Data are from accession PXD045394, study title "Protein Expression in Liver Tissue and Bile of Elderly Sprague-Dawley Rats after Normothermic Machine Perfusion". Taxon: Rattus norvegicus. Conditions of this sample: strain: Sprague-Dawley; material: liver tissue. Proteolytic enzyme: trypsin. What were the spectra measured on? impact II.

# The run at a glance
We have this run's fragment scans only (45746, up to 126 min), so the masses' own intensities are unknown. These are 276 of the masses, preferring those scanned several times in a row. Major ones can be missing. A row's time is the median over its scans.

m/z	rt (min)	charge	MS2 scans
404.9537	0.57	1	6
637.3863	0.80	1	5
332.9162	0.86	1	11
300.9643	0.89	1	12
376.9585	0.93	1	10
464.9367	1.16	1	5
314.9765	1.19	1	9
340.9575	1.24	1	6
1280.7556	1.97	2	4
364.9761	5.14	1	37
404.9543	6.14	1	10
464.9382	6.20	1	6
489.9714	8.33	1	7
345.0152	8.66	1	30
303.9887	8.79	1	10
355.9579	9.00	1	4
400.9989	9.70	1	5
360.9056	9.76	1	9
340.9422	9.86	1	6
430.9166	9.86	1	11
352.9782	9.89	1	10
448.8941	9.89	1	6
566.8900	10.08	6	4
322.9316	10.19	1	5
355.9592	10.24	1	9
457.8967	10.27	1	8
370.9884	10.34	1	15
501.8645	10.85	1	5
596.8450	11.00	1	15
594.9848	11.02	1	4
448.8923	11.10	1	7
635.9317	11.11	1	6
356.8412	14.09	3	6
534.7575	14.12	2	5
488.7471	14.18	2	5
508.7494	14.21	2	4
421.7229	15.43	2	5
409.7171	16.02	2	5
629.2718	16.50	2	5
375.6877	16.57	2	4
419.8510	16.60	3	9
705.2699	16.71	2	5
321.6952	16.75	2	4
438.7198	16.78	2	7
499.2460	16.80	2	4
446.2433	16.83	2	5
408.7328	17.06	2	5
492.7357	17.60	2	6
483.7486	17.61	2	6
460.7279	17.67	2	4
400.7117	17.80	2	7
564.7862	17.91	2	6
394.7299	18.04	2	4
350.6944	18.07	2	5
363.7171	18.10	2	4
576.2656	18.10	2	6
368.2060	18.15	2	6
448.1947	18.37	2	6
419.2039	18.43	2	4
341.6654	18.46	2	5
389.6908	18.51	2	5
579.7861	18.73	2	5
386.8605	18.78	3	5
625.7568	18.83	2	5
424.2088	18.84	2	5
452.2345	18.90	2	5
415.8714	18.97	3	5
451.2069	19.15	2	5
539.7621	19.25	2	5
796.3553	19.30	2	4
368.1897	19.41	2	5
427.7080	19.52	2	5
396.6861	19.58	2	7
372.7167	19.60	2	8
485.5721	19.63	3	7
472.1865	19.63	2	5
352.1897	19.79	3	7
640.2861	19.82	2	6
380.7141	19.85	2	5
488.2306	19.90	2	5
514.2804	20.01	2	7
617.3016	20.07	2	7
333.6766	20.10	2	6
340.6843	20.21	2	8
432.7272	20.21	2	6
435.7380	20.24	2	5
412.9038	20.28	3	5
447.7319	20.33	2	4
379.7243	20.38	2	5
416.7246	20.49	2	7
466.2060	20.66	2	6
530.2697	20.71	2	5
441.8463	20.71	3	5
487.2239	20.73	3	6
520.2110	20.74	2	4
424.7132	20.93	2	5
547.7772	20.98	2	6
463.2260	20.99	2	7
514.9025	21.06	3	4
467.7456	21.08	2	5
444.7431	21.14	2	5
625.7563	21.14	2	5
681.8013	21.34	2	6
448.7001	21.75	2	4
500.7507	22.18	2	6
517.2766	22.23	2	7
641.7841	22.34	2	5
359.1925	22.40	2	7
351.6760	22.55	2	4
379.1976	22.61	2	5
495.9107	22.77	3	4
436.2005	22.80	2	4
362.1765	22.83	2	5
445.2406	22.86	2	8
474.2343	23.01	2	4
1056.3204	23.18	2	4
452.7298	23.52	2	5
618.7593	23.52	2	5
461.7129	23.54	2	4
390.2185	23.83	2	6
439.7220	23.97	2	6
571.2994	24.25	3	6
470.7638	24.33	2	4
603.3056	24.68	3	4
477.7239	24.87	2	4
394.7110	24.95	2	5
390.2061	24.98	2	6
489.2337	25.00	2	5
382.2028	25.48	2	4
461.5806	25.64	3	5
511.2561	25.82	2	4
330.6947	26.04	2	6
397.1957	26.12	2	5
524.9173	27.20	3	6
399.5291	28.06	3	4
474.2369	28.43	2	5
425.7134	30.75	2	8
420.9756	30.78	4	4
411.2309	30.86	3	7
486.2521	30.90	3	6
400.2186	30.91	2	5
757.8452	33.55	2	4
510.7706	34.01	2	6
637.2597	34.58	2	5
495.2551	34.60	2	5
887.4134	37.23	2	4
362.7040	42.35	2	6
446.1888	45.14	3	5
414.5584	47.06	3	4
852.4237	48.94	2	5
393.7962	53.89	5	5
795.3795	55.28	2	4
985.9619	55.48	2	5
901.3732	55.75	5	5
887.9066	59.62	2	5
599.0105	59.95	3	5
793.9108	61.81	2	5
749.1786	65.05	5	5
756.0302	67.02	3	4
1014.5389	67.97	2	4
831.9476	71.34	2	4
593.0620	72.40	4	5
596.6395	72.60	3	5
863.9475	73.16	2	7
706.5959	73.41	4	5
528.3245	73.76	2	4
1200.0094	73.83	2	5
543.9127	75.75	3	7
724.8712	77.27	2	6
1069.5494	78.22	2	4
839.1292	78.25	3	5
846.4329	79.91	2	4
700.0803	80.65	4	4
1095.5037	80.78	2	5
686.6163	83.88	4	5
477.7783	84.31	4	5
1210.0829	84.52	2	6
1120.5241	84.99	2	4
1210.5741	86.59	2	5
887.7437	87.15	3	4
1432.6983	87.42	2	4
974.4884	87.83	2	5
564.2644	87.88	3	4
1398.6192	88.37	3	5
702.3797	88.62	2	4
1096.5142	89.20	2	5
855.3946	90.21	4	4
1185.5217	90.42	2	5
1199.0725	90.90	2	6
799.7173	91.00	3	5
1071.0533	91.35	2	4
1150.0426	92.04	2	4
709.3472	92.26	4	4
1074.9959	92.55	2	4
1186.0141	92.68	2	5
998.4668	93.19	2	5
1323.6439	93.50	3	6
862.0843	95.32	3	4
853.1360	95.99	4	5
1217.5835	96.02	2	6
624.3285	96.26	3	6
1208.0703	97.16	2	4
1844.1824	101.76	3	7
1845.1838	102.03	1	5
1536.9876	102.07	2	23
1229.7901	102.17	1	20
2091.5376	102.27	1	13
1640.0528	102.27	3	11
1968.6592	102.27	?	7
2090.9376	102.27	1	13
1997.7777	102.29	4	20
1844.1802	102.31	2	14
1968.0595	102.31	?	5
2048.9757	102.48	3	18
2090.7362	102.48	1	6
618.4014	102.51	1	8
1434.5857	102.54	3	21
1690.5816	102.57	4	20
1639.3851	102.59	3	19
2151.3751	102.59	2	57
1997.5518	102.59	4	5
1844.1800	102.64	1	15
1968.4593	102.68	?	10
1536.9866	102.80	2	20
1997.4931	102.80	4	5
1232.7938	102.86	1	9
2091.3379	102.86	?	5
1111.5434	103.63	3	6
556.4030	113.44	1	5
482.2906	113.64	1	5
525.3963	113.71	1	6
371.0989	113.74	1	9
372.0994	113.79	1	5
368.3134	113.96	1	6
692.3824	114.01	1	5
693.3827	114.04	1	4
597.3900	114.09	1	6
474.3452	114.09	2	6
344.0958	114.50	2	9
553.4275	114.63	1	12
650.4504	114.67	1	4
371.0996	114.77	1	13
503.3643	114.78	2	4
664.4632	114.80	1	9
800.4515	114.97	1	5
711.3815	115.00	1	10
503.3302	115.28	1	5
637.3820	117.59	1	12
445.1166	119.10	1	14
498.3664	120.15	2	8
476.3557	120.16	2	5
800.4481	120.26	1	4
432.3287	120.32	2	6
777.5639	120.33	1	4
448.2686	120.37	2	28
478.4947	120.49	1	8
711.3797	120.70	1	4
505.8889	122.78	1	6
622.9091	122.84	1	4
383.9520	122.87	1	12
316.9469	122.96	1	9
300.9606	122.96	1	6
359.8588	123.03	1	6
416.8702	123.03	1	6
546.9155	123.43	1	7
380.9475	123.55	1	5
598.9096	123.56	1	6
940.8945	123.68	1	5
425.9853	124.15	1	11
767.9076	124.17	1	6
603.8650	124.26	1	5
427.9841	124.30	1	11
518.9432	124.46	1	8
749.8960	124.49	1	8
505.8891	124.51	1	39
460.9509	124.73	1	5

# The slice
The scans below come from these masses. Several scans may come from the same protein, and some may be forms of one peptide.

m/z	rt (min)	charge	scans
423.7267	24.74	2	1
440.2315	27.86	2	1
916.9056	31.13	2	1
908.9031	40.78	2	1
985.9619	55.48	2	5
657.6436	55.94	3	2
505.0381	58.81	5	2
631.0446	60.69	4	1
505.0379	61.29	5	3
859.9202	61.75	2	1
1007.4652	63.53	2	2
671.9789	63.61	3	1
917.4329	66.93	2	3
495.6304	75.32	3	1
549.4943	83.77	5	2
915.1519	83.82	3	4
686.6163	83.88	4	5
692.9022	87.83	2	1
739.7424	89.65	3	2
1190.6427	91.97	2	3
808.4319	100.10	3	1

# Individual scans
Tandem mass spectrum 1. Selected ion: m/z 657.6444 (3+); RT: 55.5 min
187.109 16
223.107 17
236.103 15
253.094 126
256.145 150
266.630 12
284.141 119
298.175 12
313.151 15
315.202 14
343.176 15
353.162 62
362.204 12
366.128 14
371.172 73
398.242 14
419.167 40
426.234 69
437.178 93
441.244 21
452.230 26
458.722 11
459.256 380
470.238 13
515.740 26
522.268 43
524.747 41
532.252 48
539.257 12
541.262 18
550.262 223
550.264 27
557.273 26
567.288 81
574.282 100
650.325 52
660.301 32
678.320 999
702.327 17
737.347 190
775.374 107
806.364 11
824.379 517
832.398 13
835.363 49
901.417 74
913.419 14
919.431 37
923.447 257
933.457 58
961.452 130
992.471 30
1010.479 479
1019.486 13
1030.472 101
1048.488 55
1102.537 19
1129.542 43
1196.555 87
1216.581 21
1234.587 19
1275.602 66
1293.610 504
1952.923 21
Interpreted peaks: {"362.204": "y4", "459.256": "y5", "574.282": "y6", "737.347": "y7", "824.379": "y8", "923.447": "y9", "1010.479": "y10", "1196.555": "y11", "1293.610": "y12", "253.094": "b2", "437.178": "b4", "550.262": "b5", "678.320": "b6", "775.374": "b7", "961.452": "b8", "1048.488": "b9", "524.747": "b9++", "1234.587": "b11", "441.244": "y5-H2O", "806.364": "y8-H2O", "992.471": "y10-H2O", "1275.602": "y12-H2O", "702.327": "y13-H2O++", "419.167": "b4-H2O", "532.252": "b5-H2O", "266.630": "b5-H2O++", "1030.472": "b9-H2O", "515.740": "b9-H2O++", "1129.542": "b10-H2O", "1216.581": "b11-H2O", "522.268": "a5", "650.325": "a6", "933.457": "a8", "187.109": "internal SV", "256.145": "internal PW-CO", "284.141": "internal PW", "298.175": "internal PSL", "313.151": "internal PGSA", "353.162": "internal PWS-H2O", "366.128": "internal SYD", "371.172": "internal PWS", "426.234": "internal PSLQ", "470.238": "internal PWSV", "557.273": "internal PWSVS"}
Matches:
- HDPSLQPWSVSYDPGSAK (99%)
Protein: Carbonic anhydrase 3 (Ca3, P14141)

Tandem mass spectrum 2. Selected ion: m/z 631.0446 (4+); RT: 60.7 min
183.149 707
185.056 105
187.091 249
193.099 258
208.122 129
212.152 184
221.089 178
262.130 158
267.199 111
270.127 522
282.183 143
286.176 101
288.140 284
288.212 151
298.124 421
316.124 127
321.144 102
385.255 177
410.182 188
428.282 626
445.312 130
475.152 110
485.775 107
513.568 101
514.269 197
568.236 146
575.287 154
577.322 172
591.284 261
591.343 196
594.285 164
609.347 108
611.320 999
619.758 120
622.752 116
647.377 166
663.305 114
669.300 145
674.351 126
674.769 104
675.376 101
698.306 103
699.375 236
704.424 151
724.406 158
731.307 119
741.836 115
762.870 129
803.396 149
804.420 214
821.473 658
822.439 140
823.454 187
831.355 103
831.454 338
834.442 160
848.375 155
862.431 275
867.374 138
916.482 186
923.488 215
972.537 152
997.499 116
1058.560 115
Interpreted peaks: {"428.282": "y4", "591.343": "y5", "704.424": "y6", "485.775": "y8++", "316.124": "b2", "831.355": "b7", "298.124": "b2-H2O", "674.769": "b12-NH3++", "288.140": "a2"}
Matches:
- EWGYASHNGPEHWHELYPIAK (90%)
Protein: Carbonic anhydrase 3 (Ca3, P14141)

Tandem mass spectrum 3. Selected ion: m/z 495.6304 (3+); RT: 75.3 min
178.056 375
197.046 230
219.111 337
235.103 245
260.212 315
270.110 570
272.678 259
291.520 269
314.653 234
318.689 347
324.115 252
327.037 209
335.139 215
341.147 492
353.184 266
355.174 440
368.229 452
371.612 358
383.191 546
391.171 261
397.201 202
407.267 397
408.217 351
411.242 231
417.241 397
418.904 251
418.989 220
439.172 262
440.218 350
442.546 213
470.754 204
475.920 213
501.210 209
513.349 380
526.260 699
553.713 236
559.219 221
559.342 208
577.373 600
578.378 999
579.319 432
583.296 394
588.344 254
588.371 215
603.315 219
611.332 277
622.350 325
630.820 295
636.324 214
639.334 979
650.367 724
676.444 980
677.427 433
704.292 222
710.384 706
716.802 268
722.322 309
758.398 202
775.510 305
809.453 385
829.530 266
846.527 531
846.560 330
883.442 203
Interpreted peaks: {"407.267": "y3", "577.373": "y5", "676.444": "y6", "775.510": "y7", "526.260": "b5", "710.384": "b7", "809.453": "b8", "829.530": "y8-NH3", "270.110": "internal PDG", "341.147": "internal QPD", "383.191": "internal PDGI"}
Matches:
- KQPDGIAVVGIFLK (90%)
Protein: Carbonic anhydrase 3 (Ca3, P14141)

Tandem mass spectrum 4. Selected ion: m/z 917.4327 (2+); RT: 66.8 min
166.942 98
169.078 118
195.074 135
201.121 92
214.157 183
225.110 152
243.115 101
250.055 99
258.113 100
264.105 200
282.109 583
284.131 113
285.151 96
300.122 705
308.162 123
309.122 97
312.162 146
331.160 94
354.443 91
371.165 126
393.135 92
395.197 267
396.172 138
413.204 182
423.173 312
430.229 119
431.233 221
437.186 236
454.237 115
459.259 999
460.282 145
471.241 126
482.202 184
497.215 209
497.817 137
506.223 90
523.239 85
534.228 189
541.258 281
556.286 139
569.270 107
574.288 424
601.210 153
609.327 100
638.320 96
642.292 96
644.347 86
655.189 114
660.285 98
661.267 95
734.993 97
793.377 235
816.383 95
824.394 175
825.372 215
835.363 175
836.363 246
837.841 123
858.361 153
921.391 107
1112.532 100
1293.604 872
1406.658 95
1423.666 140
Compared with scan 1, the neutral mass is about 137.06 Da lighter. Recurring here: scan 1's y5, y6 and y12. Shifted by that mass: that scan's b4 to 300.122 (b3 here), b5 to 413.204 (b4 here), b6 to 541.258 (b5 here), b7 to 638.320 (b6 here), b8 to 824.394 (b7 here).
Interpreted peaks: {"459.259": "y5", "574.288": "y6", "1293.604": "y12", "300.122": "b3", "413.204": "b4", "541.258": "b5", "638.320": "b6", "824.394": "b7", "201.121": "y2-NH3", "195.074": "b2-H2O", "282.109": "b3-H2O", "395.197": "b4-H2O"}
Matches:
- DPSLQPWSVSYDPGSAK (90%)
Protein: Carbonic anhydrase 3 (Ca3, P14141)

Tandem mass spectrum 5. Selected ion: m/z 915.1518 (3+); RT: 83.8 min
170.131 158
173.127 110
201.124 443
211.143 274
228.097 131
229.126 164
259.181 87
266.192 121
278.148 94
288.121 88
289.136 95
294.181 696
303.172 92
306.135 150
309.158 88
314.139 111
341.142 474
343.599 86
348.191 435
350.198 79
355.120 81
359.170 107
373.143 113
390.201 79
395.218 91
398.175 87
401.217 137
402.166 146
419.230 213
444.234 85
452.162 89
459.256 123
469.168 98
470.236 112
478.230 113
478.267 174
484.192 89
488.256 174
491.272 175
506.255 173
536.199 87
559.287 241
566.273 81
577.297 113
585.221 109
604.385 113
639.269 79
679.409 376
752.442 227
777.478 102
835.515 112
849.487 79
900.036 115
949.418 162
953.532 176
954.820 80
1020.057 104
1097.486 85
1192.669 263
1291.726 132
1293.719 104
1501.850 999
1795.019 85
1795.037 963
Interpreted peaks: {"679.409": "y6", "835.515": "y7", "1192.669": "y10", "1291.726": "y11", "1501.850": "y13", "849.487": "y15++", "1795.037": "y16", "201.124": "b2", "348.191": "b3", "419.230": "b4", "506.255": "b5", "577.297": "b6", "949.418": "b9", "953.532": "y17-H2O++", "401.217": "b4-H2O", "488.256": "b5-H2O", "559.287": "b6-H2O", "173.127": "a2", "478.267": "a5", "211.143": "internal PL", "288.121": "internal SAE", "294.181": "internal PPV", "341.142": "internal NEP"}
Matches:
- SLFASAENEPPVPLVGNWRPPQPIK (99%)
Protein: Carbonic anhydrase 3 (Ca3, P14141)

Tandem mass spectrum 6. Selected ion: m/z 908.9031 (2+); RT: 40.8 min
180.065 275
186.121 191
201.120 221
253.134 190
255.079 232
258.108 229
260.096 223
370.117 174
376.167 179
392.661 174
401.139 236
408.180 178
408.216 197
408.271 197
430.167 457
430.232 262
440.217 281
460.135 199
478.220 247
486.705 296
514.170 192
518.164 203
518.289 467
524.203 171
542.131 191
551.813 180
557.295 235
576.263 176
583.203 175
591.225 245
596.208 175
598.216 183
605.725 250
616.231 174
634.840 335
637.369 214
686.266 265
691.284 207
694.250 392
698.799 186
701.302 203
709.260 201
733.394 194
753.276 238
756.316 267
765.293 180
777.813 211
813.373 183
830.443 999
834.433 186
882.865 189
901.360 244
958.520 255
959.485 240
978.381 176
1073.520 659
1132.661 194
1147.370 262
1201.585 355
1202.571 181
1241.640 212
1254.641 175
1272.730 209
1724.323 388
Interpreted peaks: {"518.289": "y4", "733.394": "y6", "830.443": "y7", "1073.520": "y10", "1201.585": "y11", "616.231": "b5", "598.216": "b5-H2O"}
Matches:
- EEGNWQDGAPSQEITR (90%)
Protein: Tankyrase 1 binding protein 1 (Tnks1bp1, D3ZF26)

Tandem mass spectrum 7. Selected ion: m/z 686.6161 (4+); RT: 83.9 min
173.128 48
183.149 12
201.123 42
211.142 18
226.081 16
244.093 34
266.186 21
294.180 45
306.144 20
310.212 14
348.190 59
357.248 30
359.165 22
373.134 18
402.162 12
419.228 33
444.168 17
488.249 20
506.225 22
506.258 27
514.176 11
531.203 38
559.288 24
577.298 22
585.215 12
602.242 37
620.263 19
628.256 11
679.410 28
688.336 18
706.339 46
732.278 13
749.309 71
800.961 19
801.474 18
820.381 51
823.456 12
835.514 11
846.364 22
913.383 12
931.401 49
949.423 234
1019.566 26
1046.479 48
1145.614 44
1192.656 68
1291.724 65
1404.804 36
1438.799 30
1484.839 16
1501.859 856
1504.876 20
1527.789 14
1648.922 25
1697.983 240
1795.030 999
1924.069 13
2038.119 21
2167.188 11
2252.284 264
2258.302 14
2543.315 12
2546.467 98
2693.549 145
The same neutral mass as scan 5, in a different charge state and at about the same time. The peaks in common include that scan's b6, b9, y6, y7, y10, y11, y13 and y16.
Interpreted peaks: {"357.248": "y3", "679.410": "y6", "835.514": "y7", "1192.656": "y10", "1291.724": "y11", "1404.804": "y12", "1501.859": "y13", "800.961": "y14++", "1697.983": "y15", "1795.030": "y16", "1924.069": "y17", "2038.119": "y18", "1019.566": "y18++", "2543.315": "y23", "201.123": "b2", "348.190": "b3", "419.228": "b4", "506.258": "b5", "577.298": "b6", "706.339": "b7", "820.381": "b8", "949.423": "b9", "1046.479": "b10", "1484.839": "y13-NH3", "488.249": "b5-H2O", "559.288": "b6-H2O", "688.336": "b7-H2O", "173.128": "a2", "183.149": "internal PL-CO", "211.142": "internal PL", "226.081": "internal EN-H2O", "244.093": "internal EN", "294.180": "internal PPV", "306.144": "internal FAS", "310.212": "internal VPL", "373.134": "internal ENE", "402.162": "internal SAEN", "444.168": "internal AENE"}
Matches:
- SLFASAENEPPVPLVGNWRPPQPIK (99%)
Protein: Carbonic anhydrase 3 (Ca3, P14141)

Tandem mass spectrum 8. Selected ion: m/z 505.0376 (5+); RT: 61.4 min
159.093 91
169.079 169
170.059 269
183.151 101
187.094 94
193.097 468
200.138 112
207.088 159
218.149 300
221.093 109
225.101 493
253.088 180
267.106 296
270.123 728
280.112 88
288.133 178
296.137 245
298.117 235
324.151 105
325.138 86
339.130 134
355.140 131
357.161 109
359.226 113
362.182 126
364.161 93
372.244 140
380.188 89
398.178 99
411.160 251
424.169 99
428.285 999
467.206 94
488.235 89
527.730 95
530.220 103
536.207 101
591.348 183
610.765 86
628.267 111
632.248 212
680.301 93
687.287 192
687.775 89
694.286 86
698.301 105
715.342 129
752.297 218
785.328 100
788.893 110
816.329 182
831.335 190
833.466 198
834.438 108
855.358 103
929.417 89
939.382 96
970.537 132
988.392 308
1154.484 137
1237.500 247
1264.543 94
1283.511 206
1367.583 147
Interpreted peaks: {"218.149": "y2", "428.285": "y4", "591.348": "y5", "833.466": "y7", "970.537": "y8", "788.893": "y13++", "536.207": "b4", "694.286": "b6", "831.335": "b7", "200.138": "y2-H2O", "298.117": "b2-H2O", "355.140": "b3-H2O", "288.133": "a2", "362.182": "internal HEL-H2O", "364.161": "internal PEH", "380.188": "internal HEL", "159.093": "immonium W"}
Matches:
- EWGYASHNGPEHWHELYPIAK (90%)
Protein: Carbonic anhydrase 3 (Ca3, P14141)

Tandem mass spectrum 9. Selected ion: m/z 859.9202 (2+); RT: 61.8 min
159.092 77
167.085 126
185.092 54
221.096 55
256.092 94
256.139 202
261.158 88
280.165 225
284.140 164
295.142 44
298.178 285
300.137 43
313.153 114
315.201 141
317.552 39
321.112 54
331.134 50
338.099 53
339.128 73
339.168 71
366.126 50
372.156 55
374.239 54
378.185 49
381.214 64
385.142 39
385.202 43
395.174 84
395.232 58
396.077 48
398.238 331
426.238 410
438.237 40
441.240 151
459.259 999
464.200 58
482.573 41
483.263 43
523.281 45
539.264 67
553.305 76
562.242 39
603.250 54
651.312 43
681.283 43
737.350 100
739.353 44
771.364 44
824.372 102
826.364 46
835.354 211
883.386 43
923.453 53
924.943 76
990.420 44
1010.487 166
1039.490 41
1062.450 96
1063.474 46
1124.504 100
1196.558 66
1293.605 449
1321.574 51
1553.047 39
Relative to scan 4, this peptide measures about 115.02 Da lighter. The peaks in common include that scan's y5 and y12. Moved by the same mass: that scan's b3 to 185.092 (b2 here), b4 to 298.178 (b3 here), b5 to 426.238 (b4 here).
Interpreted peaks: {"459.259": "y5", "737.350": "y7", "824.372": "y8", "923.453": "y9", "1010.487": "y10", "1196.558": "y11", "1293.605": "y12", "185.092": "b2", "298.178": "b3", "426.238": "b4", "523.281": "b5", "441.240": "y5-H2O", "167.085": "b2-H2O", "280.165": "b3-H2O", "284.140": "internal PW", "313.153": "internal PGSA", "159.092": "immonium W"}
Matches:
- PSLQPWSVSYDPGSAK (99%)
Protein: Carbonic anhydrase 3 (Ca3, P14141)

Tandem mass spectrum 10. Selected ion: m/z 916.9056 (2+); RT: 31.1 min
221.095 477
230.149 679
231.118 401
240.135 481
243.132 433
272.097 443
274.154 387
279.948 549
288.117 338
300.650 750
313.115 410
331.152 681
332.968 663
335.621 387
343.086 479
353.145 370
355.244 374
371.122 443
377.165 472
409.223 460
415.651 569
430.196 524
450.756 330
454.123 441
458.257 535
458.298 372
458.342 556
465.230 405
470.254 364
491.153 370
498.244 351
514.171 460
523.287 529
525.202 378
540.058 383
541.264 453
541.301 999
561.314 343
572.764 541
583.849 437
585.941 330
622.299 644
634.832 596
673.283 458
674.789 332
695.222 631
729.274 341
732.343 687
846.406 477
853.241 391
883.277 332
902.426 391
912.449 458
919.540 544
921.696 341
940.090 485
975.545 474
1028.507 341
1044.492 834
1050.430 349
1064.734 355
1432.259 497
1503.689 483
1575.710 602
Interpreted peaks: {"732.343": "y6", "846.406": "y7", "1044.492": "y9"}
Matches:
- MQAESQNPTNAELEDR (60%)
Protein: Tankyrase 1 binding protein 1 (Tnks1bp1, D3ZF26), if the peptide is right

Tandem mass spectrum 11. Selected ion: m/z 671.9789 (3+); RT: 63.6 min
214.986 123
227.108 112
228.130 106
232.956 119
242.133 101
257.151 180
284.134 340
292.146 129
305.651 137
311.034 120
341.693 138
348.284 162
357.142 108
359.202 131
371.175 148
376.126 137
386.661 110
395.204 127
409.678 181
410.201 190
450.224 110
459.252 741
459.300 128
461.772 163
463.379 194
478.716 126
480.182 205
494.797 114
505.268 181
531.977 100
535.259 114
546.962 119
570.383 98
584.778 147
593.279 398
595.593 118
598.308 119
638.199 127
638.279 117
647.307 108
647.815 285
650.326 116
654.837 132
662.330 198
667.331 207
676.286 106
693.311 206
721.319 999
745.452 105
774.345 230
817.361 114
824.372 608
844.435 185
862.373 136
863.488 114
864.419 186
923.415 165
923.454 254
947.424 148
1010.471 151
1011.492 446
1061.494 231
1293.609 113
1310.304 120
Interpreted peaks: {"459.252": "y5", "824.372": "y8", "923.454": "y9", "1010.471": "y10", "1293.609": "y12", "647.307": "y12++", "480.182": "b4", "593.279": "b5", "721.319": "b6", "357.142": "internal DPGS"}
Matches:
- [Carbamyl]-HDPSLQPWSVSYDPGSAK (40%)
Protein: Carbonic anhydrase 3 (Ca3, P14141), if the peptide is right

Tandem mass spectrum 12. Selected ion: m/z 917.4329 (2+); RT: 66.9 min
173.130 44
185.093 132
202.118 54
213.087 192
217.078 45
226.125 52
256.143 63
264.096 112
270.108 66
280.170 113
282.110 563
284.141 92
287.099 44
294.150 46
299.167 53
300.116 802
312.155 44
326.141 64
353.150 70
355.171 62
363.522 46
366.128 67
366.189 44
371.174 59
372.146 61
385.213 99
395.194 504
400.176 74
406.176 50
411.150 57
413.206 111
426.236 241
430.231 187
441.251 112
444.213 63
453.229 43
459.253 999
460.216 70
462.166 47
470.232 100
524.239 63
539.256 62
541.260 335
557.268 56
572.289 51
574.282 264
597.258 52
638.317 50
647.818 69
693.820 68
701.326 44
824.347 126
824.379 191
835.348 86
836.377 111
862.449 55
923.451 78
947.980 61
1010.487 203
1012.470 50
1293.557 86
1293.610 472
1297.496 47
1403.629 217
The same precursor as scan 4 and at about the same time. Shared peaks include that scan's b3, b4, b5, b6, b7, y5, y6 and y12.
Interpreted peaks: {"459.253": "y5", "574.282": "y6", "923.451": "y9", "1293.610": "y12", "213.087": "b2", "300.116": "b3", "413.206": "b4", "541.260": "b5", "638.317": "b6", "824.379": "b7", "1010.487": "b9", "441.251": "y5-H2O", "453.229": "y9-H2O++", "282.110": "b3-H2O", "395.194": "b4-H2O", "524.239": "b5-NH3", "185.093": "a2", "256.143": "internal PW-CO", "270.108": "internal DPG", "284.141": "internal PW", "366.128": "internal SYD", "371.174": "internal PWS", "426.236": "internal PSLQ", "460.216": "internal WSVS", "557.268": "internal PWSVS"}
Matches:
- DPSLQPWSVSYDPGSAK (99%)
Protein: Carbonic anhydrase 3 (Ca3, P14141)

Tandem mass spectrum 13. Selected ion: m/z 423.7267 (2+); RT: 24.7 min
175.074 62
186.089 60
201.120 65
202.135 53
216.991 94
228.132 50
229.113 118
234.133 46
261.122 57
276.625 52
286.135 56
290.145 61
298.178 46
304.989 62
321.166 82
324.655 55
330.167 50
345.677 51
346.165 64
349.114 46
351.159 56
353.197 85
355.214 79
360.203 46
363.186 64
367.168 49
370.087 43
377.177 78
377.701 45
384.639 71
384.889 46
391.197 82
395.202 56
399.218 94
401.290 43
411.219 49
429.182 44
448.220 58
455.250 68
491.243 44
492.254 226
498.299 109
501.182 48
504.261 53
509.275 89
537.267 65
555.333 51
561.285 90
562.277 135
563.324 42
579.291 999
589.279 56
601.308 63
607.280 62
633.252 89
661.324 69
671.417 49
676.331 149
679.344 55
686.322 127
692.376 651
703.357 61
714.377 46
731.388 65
Interpreted peaks: {"492.254": "y4", "579.291": "y5", "290.145": "y5++", "692.376": "y6", "509.275": "b6", "561.285": "y5-H2O", "298.178": "internal PLS"}
Matches:
- GPLSGPYR (95%)
Protein: Carbonic anhydrase 3 (Ca3, P14141)

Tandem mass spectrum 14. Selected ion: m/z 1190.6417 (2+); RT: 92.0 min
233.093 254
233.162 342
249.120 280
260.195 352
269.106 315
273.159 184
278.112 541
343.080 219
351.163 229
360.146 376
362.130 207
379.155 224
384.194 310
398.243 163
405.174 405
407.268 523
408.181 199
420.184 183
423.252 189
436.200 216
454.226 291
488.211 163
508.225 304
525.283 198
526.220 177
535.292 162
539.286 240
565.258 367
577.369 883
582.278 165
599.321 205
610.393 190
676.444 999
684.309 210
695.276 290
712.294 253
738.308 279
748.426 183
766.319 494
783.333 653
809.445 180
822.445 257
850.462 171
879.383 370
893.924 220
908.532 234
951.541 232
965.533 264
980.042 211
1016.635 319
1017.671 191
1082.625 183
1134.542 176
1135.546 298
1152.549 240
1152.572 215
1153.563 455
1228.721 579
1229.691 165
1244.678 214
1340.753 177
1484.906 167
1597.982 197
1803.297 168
Relative to scan 3, this peptide measures about 895.40 Da heavier. The peaks in common include that scan's y3, y5 and y6.
Interpreted peaks: {"260.195": "y2", "407.268": "y3", "577.369": "y5", "676.444": "y6", "1016.635": "y10", "1228.721": "y12", "1484.906": "y14", "1597.982": "y15", "278.112": "b2", "379.155": "b3", "526.220": "b4", "712.294": "b6", "783.333": "b7", "1152.572": "b10", "362.130": "b3-NH3", "508.225": "b4-H2O", "695.276": "b6-NH3", "766.319": "b7-NH3", "879.383": "b8-NH3", "1134.542": "b10-H2O", "1135.546": "b10-NH3", "351.163": "a3", "405.174": "internal FGEA", "420.184": "internal NTFG", "454.226": "internal PDGIA"}
Matches:
- YNTFGEALKQPDGIAVVGIFLK (99%)
Protein: Carbonic anhydrase 3 (Ca3, P14141)

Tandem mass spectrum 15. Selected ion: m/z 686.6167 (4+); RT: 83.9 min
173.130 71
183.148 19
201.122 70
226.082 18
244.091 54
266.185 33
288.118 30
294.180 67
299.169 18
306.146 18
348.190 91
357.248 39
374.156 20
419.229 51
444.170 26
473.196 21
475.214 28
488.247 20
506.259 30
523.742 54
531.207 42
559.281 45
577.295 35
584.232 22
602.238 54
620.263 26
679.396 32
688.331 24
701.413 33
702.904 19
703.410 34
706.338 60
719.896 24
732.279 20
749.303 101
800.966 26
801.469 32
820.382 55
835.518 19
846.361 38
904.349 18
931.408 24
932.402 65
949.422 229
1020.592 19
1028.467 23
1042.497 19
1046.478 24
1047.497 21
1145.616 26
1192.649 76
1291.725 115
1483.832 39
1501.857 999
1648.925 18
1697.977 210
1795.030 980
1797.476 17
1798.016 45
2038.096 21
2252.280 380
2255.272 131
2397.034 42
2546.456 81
Same precursor as scan 7 and at about the same time. Shared peaks include scan 7's y7, y10, y11, y13, y14++, y15, y16 and y18.
Interpreted peaks: {"357.248": "y3", "835.518": "y7", "1192.649": "y10", "1291.725": "y11", "702.904": "y12++", "1501.857": "y13", "800.966": "y14++", "1697.977": "y15", "1795.030": "y16", "2038.096": "y18", "201.122": "b2", "348.190": "b3", "419.229": "b4", "506.259": "b5", "577.295": "b6", "706.338": "b7", "820.382": "b8", "949.422": "b9", "1046.478": "b10", "488.247": "b5-H2O", "559.281": "b6-H2O", "688.331": "b7-H2O", "931.408": "b9-H2O", "932.402": "b9-NH3", "1028.467": "b10-H2O", "173.130": "a2", "226.082": "internal EN-H2O", "244.091": "internal EN", "288.118": "internal SAE", "294.180": "internal PPV", "306.146": "internal FAS", "444.170": "internal AENE", "801.469": "y14++ isotope"}
Matches:
- SLFASAENEPPVPLVGNWRPPQPIK (99%)
Protein: Carbonic anhydrase 3 (Ca3, P14141)

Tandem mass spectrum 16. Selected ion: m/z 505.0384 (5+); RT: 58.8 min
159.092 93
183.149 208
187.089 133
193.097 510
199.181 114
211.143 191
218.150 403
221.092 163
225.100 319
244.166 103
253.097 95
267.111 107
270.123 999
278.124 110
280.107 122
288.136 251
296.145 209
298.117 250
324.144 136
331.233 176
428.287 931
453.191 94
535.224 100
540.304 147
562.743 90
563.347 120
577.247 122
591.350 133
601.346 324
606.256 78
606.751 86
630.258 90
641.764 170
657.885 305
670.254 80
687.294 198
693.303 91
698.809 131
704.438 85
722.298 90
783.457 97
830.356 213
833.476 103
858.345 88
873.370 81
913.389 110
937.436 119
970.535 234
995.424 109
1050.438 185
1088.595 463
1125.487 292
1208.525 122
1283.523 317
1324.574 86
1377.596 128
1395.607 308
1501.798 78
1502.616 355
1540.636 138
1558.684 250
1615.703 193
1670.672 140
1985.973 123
Same precursor as scan 8, but 3 min earlier. The peaks in common include scan 8's y2, y4, y5, y7 and y8.
Interpreted peaks: {"218.150": "y2", "331.233": "y3", "428.287": "y4", "591.350": "y5", "704.438": "y6", "833.476": "y7", "970.535": "y8", "1985.973": "y17", "298.117": "b2-H2O", "288.136": "a2", "453.191": "internal EHW", "159.092": "immonium W"}
Matches:
- EWGYASHNGPEHWHELYPIAK (90%)
Protein: Carbonic anhydrase 3 (Ca3, P14141)

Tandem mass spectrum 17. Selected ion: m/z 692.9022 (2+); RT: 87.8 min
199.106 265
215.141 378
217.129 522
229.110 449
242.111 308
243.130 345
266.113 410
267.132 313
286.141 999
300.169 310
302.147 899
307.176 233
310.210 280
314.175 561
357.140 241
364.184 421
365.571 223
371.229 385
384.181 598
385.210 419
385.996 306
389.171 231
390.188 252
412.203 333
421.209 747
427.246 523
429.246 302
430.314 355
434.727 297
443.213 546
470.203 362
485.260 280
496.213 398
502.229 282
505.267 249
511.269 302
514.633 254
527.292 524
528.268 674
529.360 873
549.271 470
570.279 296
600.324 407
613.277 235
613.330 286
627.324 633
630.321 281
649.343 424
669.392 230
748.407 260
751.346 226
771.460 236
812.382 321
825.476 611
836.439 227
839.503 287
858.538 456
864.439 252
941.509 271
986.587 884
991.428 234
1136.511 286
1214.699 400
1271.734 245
Interpreted peaks: {"529.360": "y5", "858.538": "y8", "986.587": "y9", "1214.699": "y11", "1271.734": "y12", "286.141": "b3", "527.292": "b5"}
Matches:
- IGDLQSEIVGLLK (99%)
Protein: Collagen alpha-3(VI) chain (Col6a3, A0A8I6AHL9)

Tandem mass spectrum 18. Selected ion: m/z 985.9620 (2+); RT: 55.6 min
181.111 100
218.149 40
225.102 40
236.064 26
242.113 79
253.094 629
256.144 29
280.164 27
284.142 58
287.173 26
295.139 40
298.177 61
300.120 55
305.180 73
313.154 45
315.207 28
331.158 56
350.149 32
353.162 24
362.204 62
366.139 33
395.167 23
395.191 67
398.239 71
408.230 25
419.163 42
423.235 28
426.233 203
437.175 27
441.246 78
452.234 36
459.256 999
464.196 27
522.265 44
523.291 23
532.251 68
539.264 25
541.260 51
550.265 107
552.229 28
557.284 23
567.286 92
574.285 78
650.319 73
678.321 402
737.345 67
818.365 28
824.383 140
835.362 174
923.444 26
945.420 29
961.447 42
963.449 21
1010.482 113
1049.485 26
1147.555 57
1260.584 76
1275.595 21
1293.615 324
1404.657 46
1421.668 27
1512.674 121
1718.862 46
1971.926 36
Same neutral mass as scan 1, in a different charge state and at about the same time. Recurring here: that scan's y4, y5, y6, y7, y8, y9, y10 and y12.
Interpreted peaks: {"218.149": "y2", "305.180": "y3", "362.204": "y4", "459.256": "y5", "574.285": "y6", "737.345": "y7", "824.383": "y8", "923.444": "y9", "1010.482": "y10", "1293.615": "y12", "1421.668": "y13", "1718.862": "y16", "253.094": "b2", "350.149": "b3", "437.175": "b4", "550.265": "b5", "678.321": "b6", "961.447": "b8", "1147.555": "b10", "1512.674": "b13", "287.173": "y3-H2O", "441.246": "y5-H2O", "1275.595": "y12-H2O", "1404.657": "y13-NH3", "419.163": "b4-H2O", "532.251": "b5-H2O", "225.102": "a2", "522.265": "a5", "242.113": "internal PGS", "256.144": "internal PW-CO", "280.164": "internal PSL-H2O", "284.142": "internal PW", "298.177": "internal PSL", "300.120": "internal DPS", "313.154": "internal PGSA", "426.233": "internal PSLQ", "523.291": "internal PSLQP"}
Matches:
- HDPSLQPWSVSYDPGSAK (99%)
Protein: Carbonic anhydrase 3 (Ca3, P14141)

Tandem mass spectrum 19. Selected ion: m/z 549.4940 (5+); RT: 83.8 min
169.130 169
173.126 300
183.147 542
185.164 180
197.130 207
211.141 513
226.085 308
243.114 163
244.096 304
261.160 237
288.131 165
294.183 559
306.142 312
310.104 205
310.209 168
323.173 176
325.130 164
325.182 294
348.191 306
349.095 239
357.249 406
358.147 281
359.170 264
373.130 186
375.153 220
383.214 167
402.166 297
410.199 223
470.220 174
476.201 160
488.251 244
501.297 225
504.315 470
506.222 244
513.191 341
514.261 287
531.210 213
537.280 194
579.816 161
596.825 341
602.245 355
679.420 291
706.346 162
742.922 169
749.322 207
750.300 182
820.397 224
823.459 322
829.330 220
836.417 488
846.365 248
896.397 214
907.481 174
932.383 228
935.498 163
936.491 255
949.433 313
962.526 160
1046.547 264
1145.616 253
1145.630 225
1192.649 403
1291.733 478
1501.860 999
The same neutral mass as scan 5, at another charge and at about the same time. Recurring here: scan 5's b3, b9, y6, y10, y11 and y13.
Interpreted peaks: {"357.249": "y3", "679.420": "y6", "1192.649": "y10", "596.825": "y10++", "1291.733": "y11", "1501.860": "y13", "501.297": "y13+++", "962.526": "y17++", "348.191": "b3", "706.346": "b7", "820.397": "b8", "949.433": "b9", "742.922": "y13-NH3++", "488.251": "b5-H2O", "932.383": "b9-NH3", "173.126": "a2", "294.183": "internal PPV", "323.173": "internal PPQ"}
Matches:
- SLFASAENEPPVPLVGNWRPPQPIK (90%)
Protein: Carbonic anhydrase 3 (Ca3, P14141)

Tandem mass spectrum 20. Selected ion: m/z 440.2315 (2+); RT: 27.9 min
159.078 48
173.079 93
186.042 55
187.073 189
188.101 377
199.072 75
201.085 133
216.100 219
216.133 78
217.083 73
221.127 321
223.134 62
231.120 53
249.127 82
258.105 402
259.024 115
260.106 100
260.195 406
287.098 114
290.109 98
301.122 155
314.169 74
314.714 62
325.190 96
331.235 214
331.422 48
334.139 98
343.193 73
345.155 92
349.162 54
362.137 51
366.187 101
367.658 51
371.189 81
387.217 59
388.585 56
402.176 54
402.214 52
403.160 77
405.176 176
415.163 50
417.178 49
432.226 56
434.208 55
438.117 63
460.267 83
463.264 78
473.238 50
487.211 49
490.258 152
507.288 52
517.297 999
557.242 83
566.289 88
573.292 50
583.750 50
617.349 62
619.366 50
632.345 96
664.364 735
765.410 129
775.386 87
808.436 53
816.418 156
Interpreted peaks: {"260.195": "y2", "331.235": "y3", "517.297": "y5", "664.364": "y6", "765.410": "y7", "216.100": "b2", "199.072": "b2-NH3", "345.155": "b3-H2O", "402.176": "b4-H2O", "403.160": "b4-NH3", "188.101": "a2", "201.085": "internal EA", "314.169": "internal EAL", "334.139": "internal FGE", "371.189": "internal GEAL", "405.176": "internal FGEA"}
Matches:
- NTFGEALK (99%)
Protein: Carbonic anhydrase 3 (Ca3, P14141)

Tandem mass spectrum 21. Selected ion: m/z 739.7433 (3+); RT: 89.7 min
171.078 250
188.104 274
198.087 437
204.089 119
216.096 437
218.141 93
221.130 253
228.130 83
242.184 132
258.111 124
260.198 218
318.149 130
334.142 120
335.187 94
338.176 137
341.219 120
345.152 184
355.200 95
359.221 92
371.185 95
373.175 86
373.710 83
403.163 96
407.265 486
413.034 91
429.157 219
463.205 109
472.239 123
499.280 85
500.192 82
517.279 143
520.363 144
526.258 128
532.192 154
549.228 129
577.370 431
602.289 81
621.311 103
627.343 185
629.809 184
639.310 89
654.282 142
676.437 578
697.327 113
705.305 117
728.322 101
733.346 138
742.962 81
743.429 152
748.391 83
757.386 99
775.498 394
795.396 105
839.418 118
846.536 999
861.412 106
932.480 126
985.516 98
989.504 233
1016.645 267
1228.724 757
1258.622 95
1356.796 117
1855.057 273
Compared with scan 14, this peptide measures about 163.06 Da lighter. The peaks in common include scan 14's y2, y3, y5, y6, y10 and y12. Moved by the same mass: scan 14's b3 to 216.096 (b2 here), b6 to 549.228 (b5 here), b10 to 989.504 (b9 here).
Interpreted peaks: {"260.198": "y2", "407.265": "y3", "577.370": "y5", "676.437": "y6", "775.498": "y7", "846.536": "y8", "1016.645": "y10", "1228.724": "y12", "1356.796": "y13", "1855.057": "y18", "216.096": "b2", "549.228": "b5", "733.346": "b7", "989.504": "b9", "1258.622": "b12", "629.809": "b12++", "242.184": "y2-H2O", "198.087": "b2-H2O", "345.152": "b3-H2O", "403.163": "b4-NH3", "188.104": "a2", "341.219": "internal GIAV"}
Matches:
- NTFGEALKQPDGIAVVGIFLK (99%)
Protein: Carbonic anhydrase 3 (Ca3, P14141)

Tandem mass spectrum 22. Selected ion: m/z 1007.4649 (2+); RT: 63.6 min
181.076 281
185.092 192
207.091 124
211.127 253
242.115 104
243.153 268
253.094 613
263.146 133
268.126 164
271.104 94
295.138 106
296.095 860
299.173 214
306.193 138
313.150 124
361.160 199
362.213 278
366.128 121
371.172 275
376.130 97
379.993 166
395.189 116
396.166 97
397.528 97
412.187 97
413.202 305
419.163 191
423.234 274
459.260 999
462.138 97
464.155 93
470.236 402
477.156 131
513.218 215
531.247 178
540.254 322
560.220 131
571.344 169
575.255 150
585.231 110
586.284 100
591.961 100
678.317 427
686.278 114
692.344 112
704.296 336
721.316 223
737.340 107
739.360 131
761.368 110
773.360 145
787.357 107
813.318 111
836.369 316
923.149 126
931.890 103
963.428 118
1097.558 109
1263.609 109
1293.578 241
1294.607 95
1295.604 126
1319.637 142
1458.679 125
Interpreted peaks: {"459.260": "y5", "737.340": "y7", "296.095": "b2", "721.316": "b6", "575.255": "b5-H2O", "704.296": "b6-NH3", "242.115": "internal PGS", "313.150": "internal PGSA", "366.128": "internal SYD", "371.172": "internal PWS", "413.202": "internal DPSL"}
Matches:
- [Carbamyl]-HDPSLQPWSVSYDPGSAK (25%)
Protein: Carbonic anhydrase 3 (Ca3, P14141), if the peptide is right

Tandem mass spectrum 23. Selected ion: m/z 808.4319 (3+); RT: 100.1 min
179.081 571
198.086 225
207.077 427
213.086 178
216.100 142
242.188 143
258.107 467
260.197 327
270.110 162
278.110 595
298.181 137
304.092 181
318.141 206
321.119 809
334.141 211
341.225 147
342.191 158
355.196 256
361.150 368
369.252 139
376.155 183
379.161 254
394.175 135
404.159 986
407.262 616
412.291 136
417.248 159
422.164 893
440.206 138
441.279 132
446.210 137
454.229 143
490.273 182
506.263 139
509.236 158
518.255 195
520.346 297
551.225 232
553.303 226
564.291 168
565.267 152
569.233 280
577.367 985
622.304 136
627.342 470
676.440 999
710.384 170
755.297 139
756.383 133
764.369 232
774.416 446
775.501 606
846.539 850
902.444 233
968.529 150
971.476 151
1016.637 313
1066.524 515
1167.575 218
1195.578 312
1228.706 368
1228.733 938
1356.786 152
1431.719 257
Against scan 14, this peptide measures about 43.01 Da heavier. Recurring here: that scan's y2, y3, y5, y6, y10 and y12. Shifted by that mass: that scan's b2 to 321.119, b3 to 422.164, b4 to 569.233, b6 to 755.297, b10 to 1195.578.
Interpreted peaks: {"260.197": "y2", "407.262": "y3", "520.346": "y4", "577.367": "y5", "676.440": "y6", "775.501": "y7", "846.539": "y8", "1016.637": "y10", "1228.733": "y12", "1356.786": "y13", "207.077": "b1", "321.119": "b2", "422.164": "b3", "569.233": "b4", "755.297": "b6", "1195.578": "b10", "304.092": "b2-NH3", "404.159": "b3-H2O", "551.225": "b4-H2O", "179.081": "a1", "394.175": "a3", "1167.575": "a10", "213.086": "internal PD", "258.107": "internal GEA", "270.110": "internal PDG", "334.141": "internal FGE", "369.252": "internal VVGI", "417.248": "internal VGIF", "441.279": "internal ALKQ", "454.229": "internal PDGIA"}
Matches:
- [Carbamyl]-YNTFGEALKQPDGIAVVGIFLK (90%)
Protein: Carbonic anhydrase 3 (Ca3, P14141)

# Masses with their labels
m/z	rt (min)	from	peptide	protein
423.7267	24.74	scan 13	GPLSGPYR	Ca3
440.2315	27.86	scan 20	NTFGEALK	Ca3
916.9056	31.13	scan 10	MQAESQNPTNAELEDR (uncertain)	Tnks1bp1, if the peptide is right
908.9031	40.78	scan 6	EEGNWQDGAPSQEITR	Tnks1bp1
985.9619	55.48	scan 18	HDPSLQPWSVSYDPGSAK	Ca3
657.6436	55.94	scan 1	HDPSLQPWSVSYDPGSAK	Ca3
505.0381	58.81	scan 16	EWGYASHNGPEHWHELYPIAK	Ca3
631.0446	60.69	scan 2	EWGYASHNGPEHWHELYPIAK	Ca3
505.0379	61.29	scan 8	EWGYASHNGPEHWHELYPIAK	Ca3
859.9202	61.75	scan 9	PSLQPWSVSYDPGSAK	Ca3
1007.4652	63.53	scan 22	[Carbamyl]-HDPSLQPWSVSYDPGSAK (only a guess)	Ca3, if the peptide is right
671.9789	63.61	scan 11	[Carbamyl]-HDPSLQPWSVSYDPGSAK (only a guess)	Ca3, if the peptide is right
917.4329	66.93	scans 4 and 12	DPSLQPWSVSYDPGSAK	Ca3
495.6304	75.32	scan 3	KQPDGIAVVGIFLK	Ca3
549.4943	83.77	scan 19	SLFASAENEPPVPLVGNWRPPQPIK	Ca3
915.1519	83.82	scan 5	SLFASAENEPPVPLVGNWRPPQPIK	Ca3
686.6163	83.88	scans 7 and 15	SLFASAENEPPVPLVGNWRPPQPIK	Ca3
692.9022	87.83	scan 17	IGDLQSEIVGLLK	Col6a3
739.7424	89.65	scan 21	NTFGEALKQPDGIAVVGIFLK	Ca3
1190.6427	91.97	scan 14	YNTFGEALKQPDGIAVVGIFLK	Ca3
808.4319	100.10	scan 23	[Carbamyl]-YNTFGEALKQPDGIAVVGIFLK	Ca3

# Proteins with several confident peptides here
- Scans 1, 2, 3, 4, 5, 7, 8, 9, 12, 13, 14, 15, 16, 18, 19, 20, 21 and 23: 10 peptides of Carbonic anhydrase 3 (Ca3, P14141). These scans cover residues 4-24, 40-57, 82-89, 127-148 and 227-251 of its 260 residues. Scans 11 and 22 may belong here too.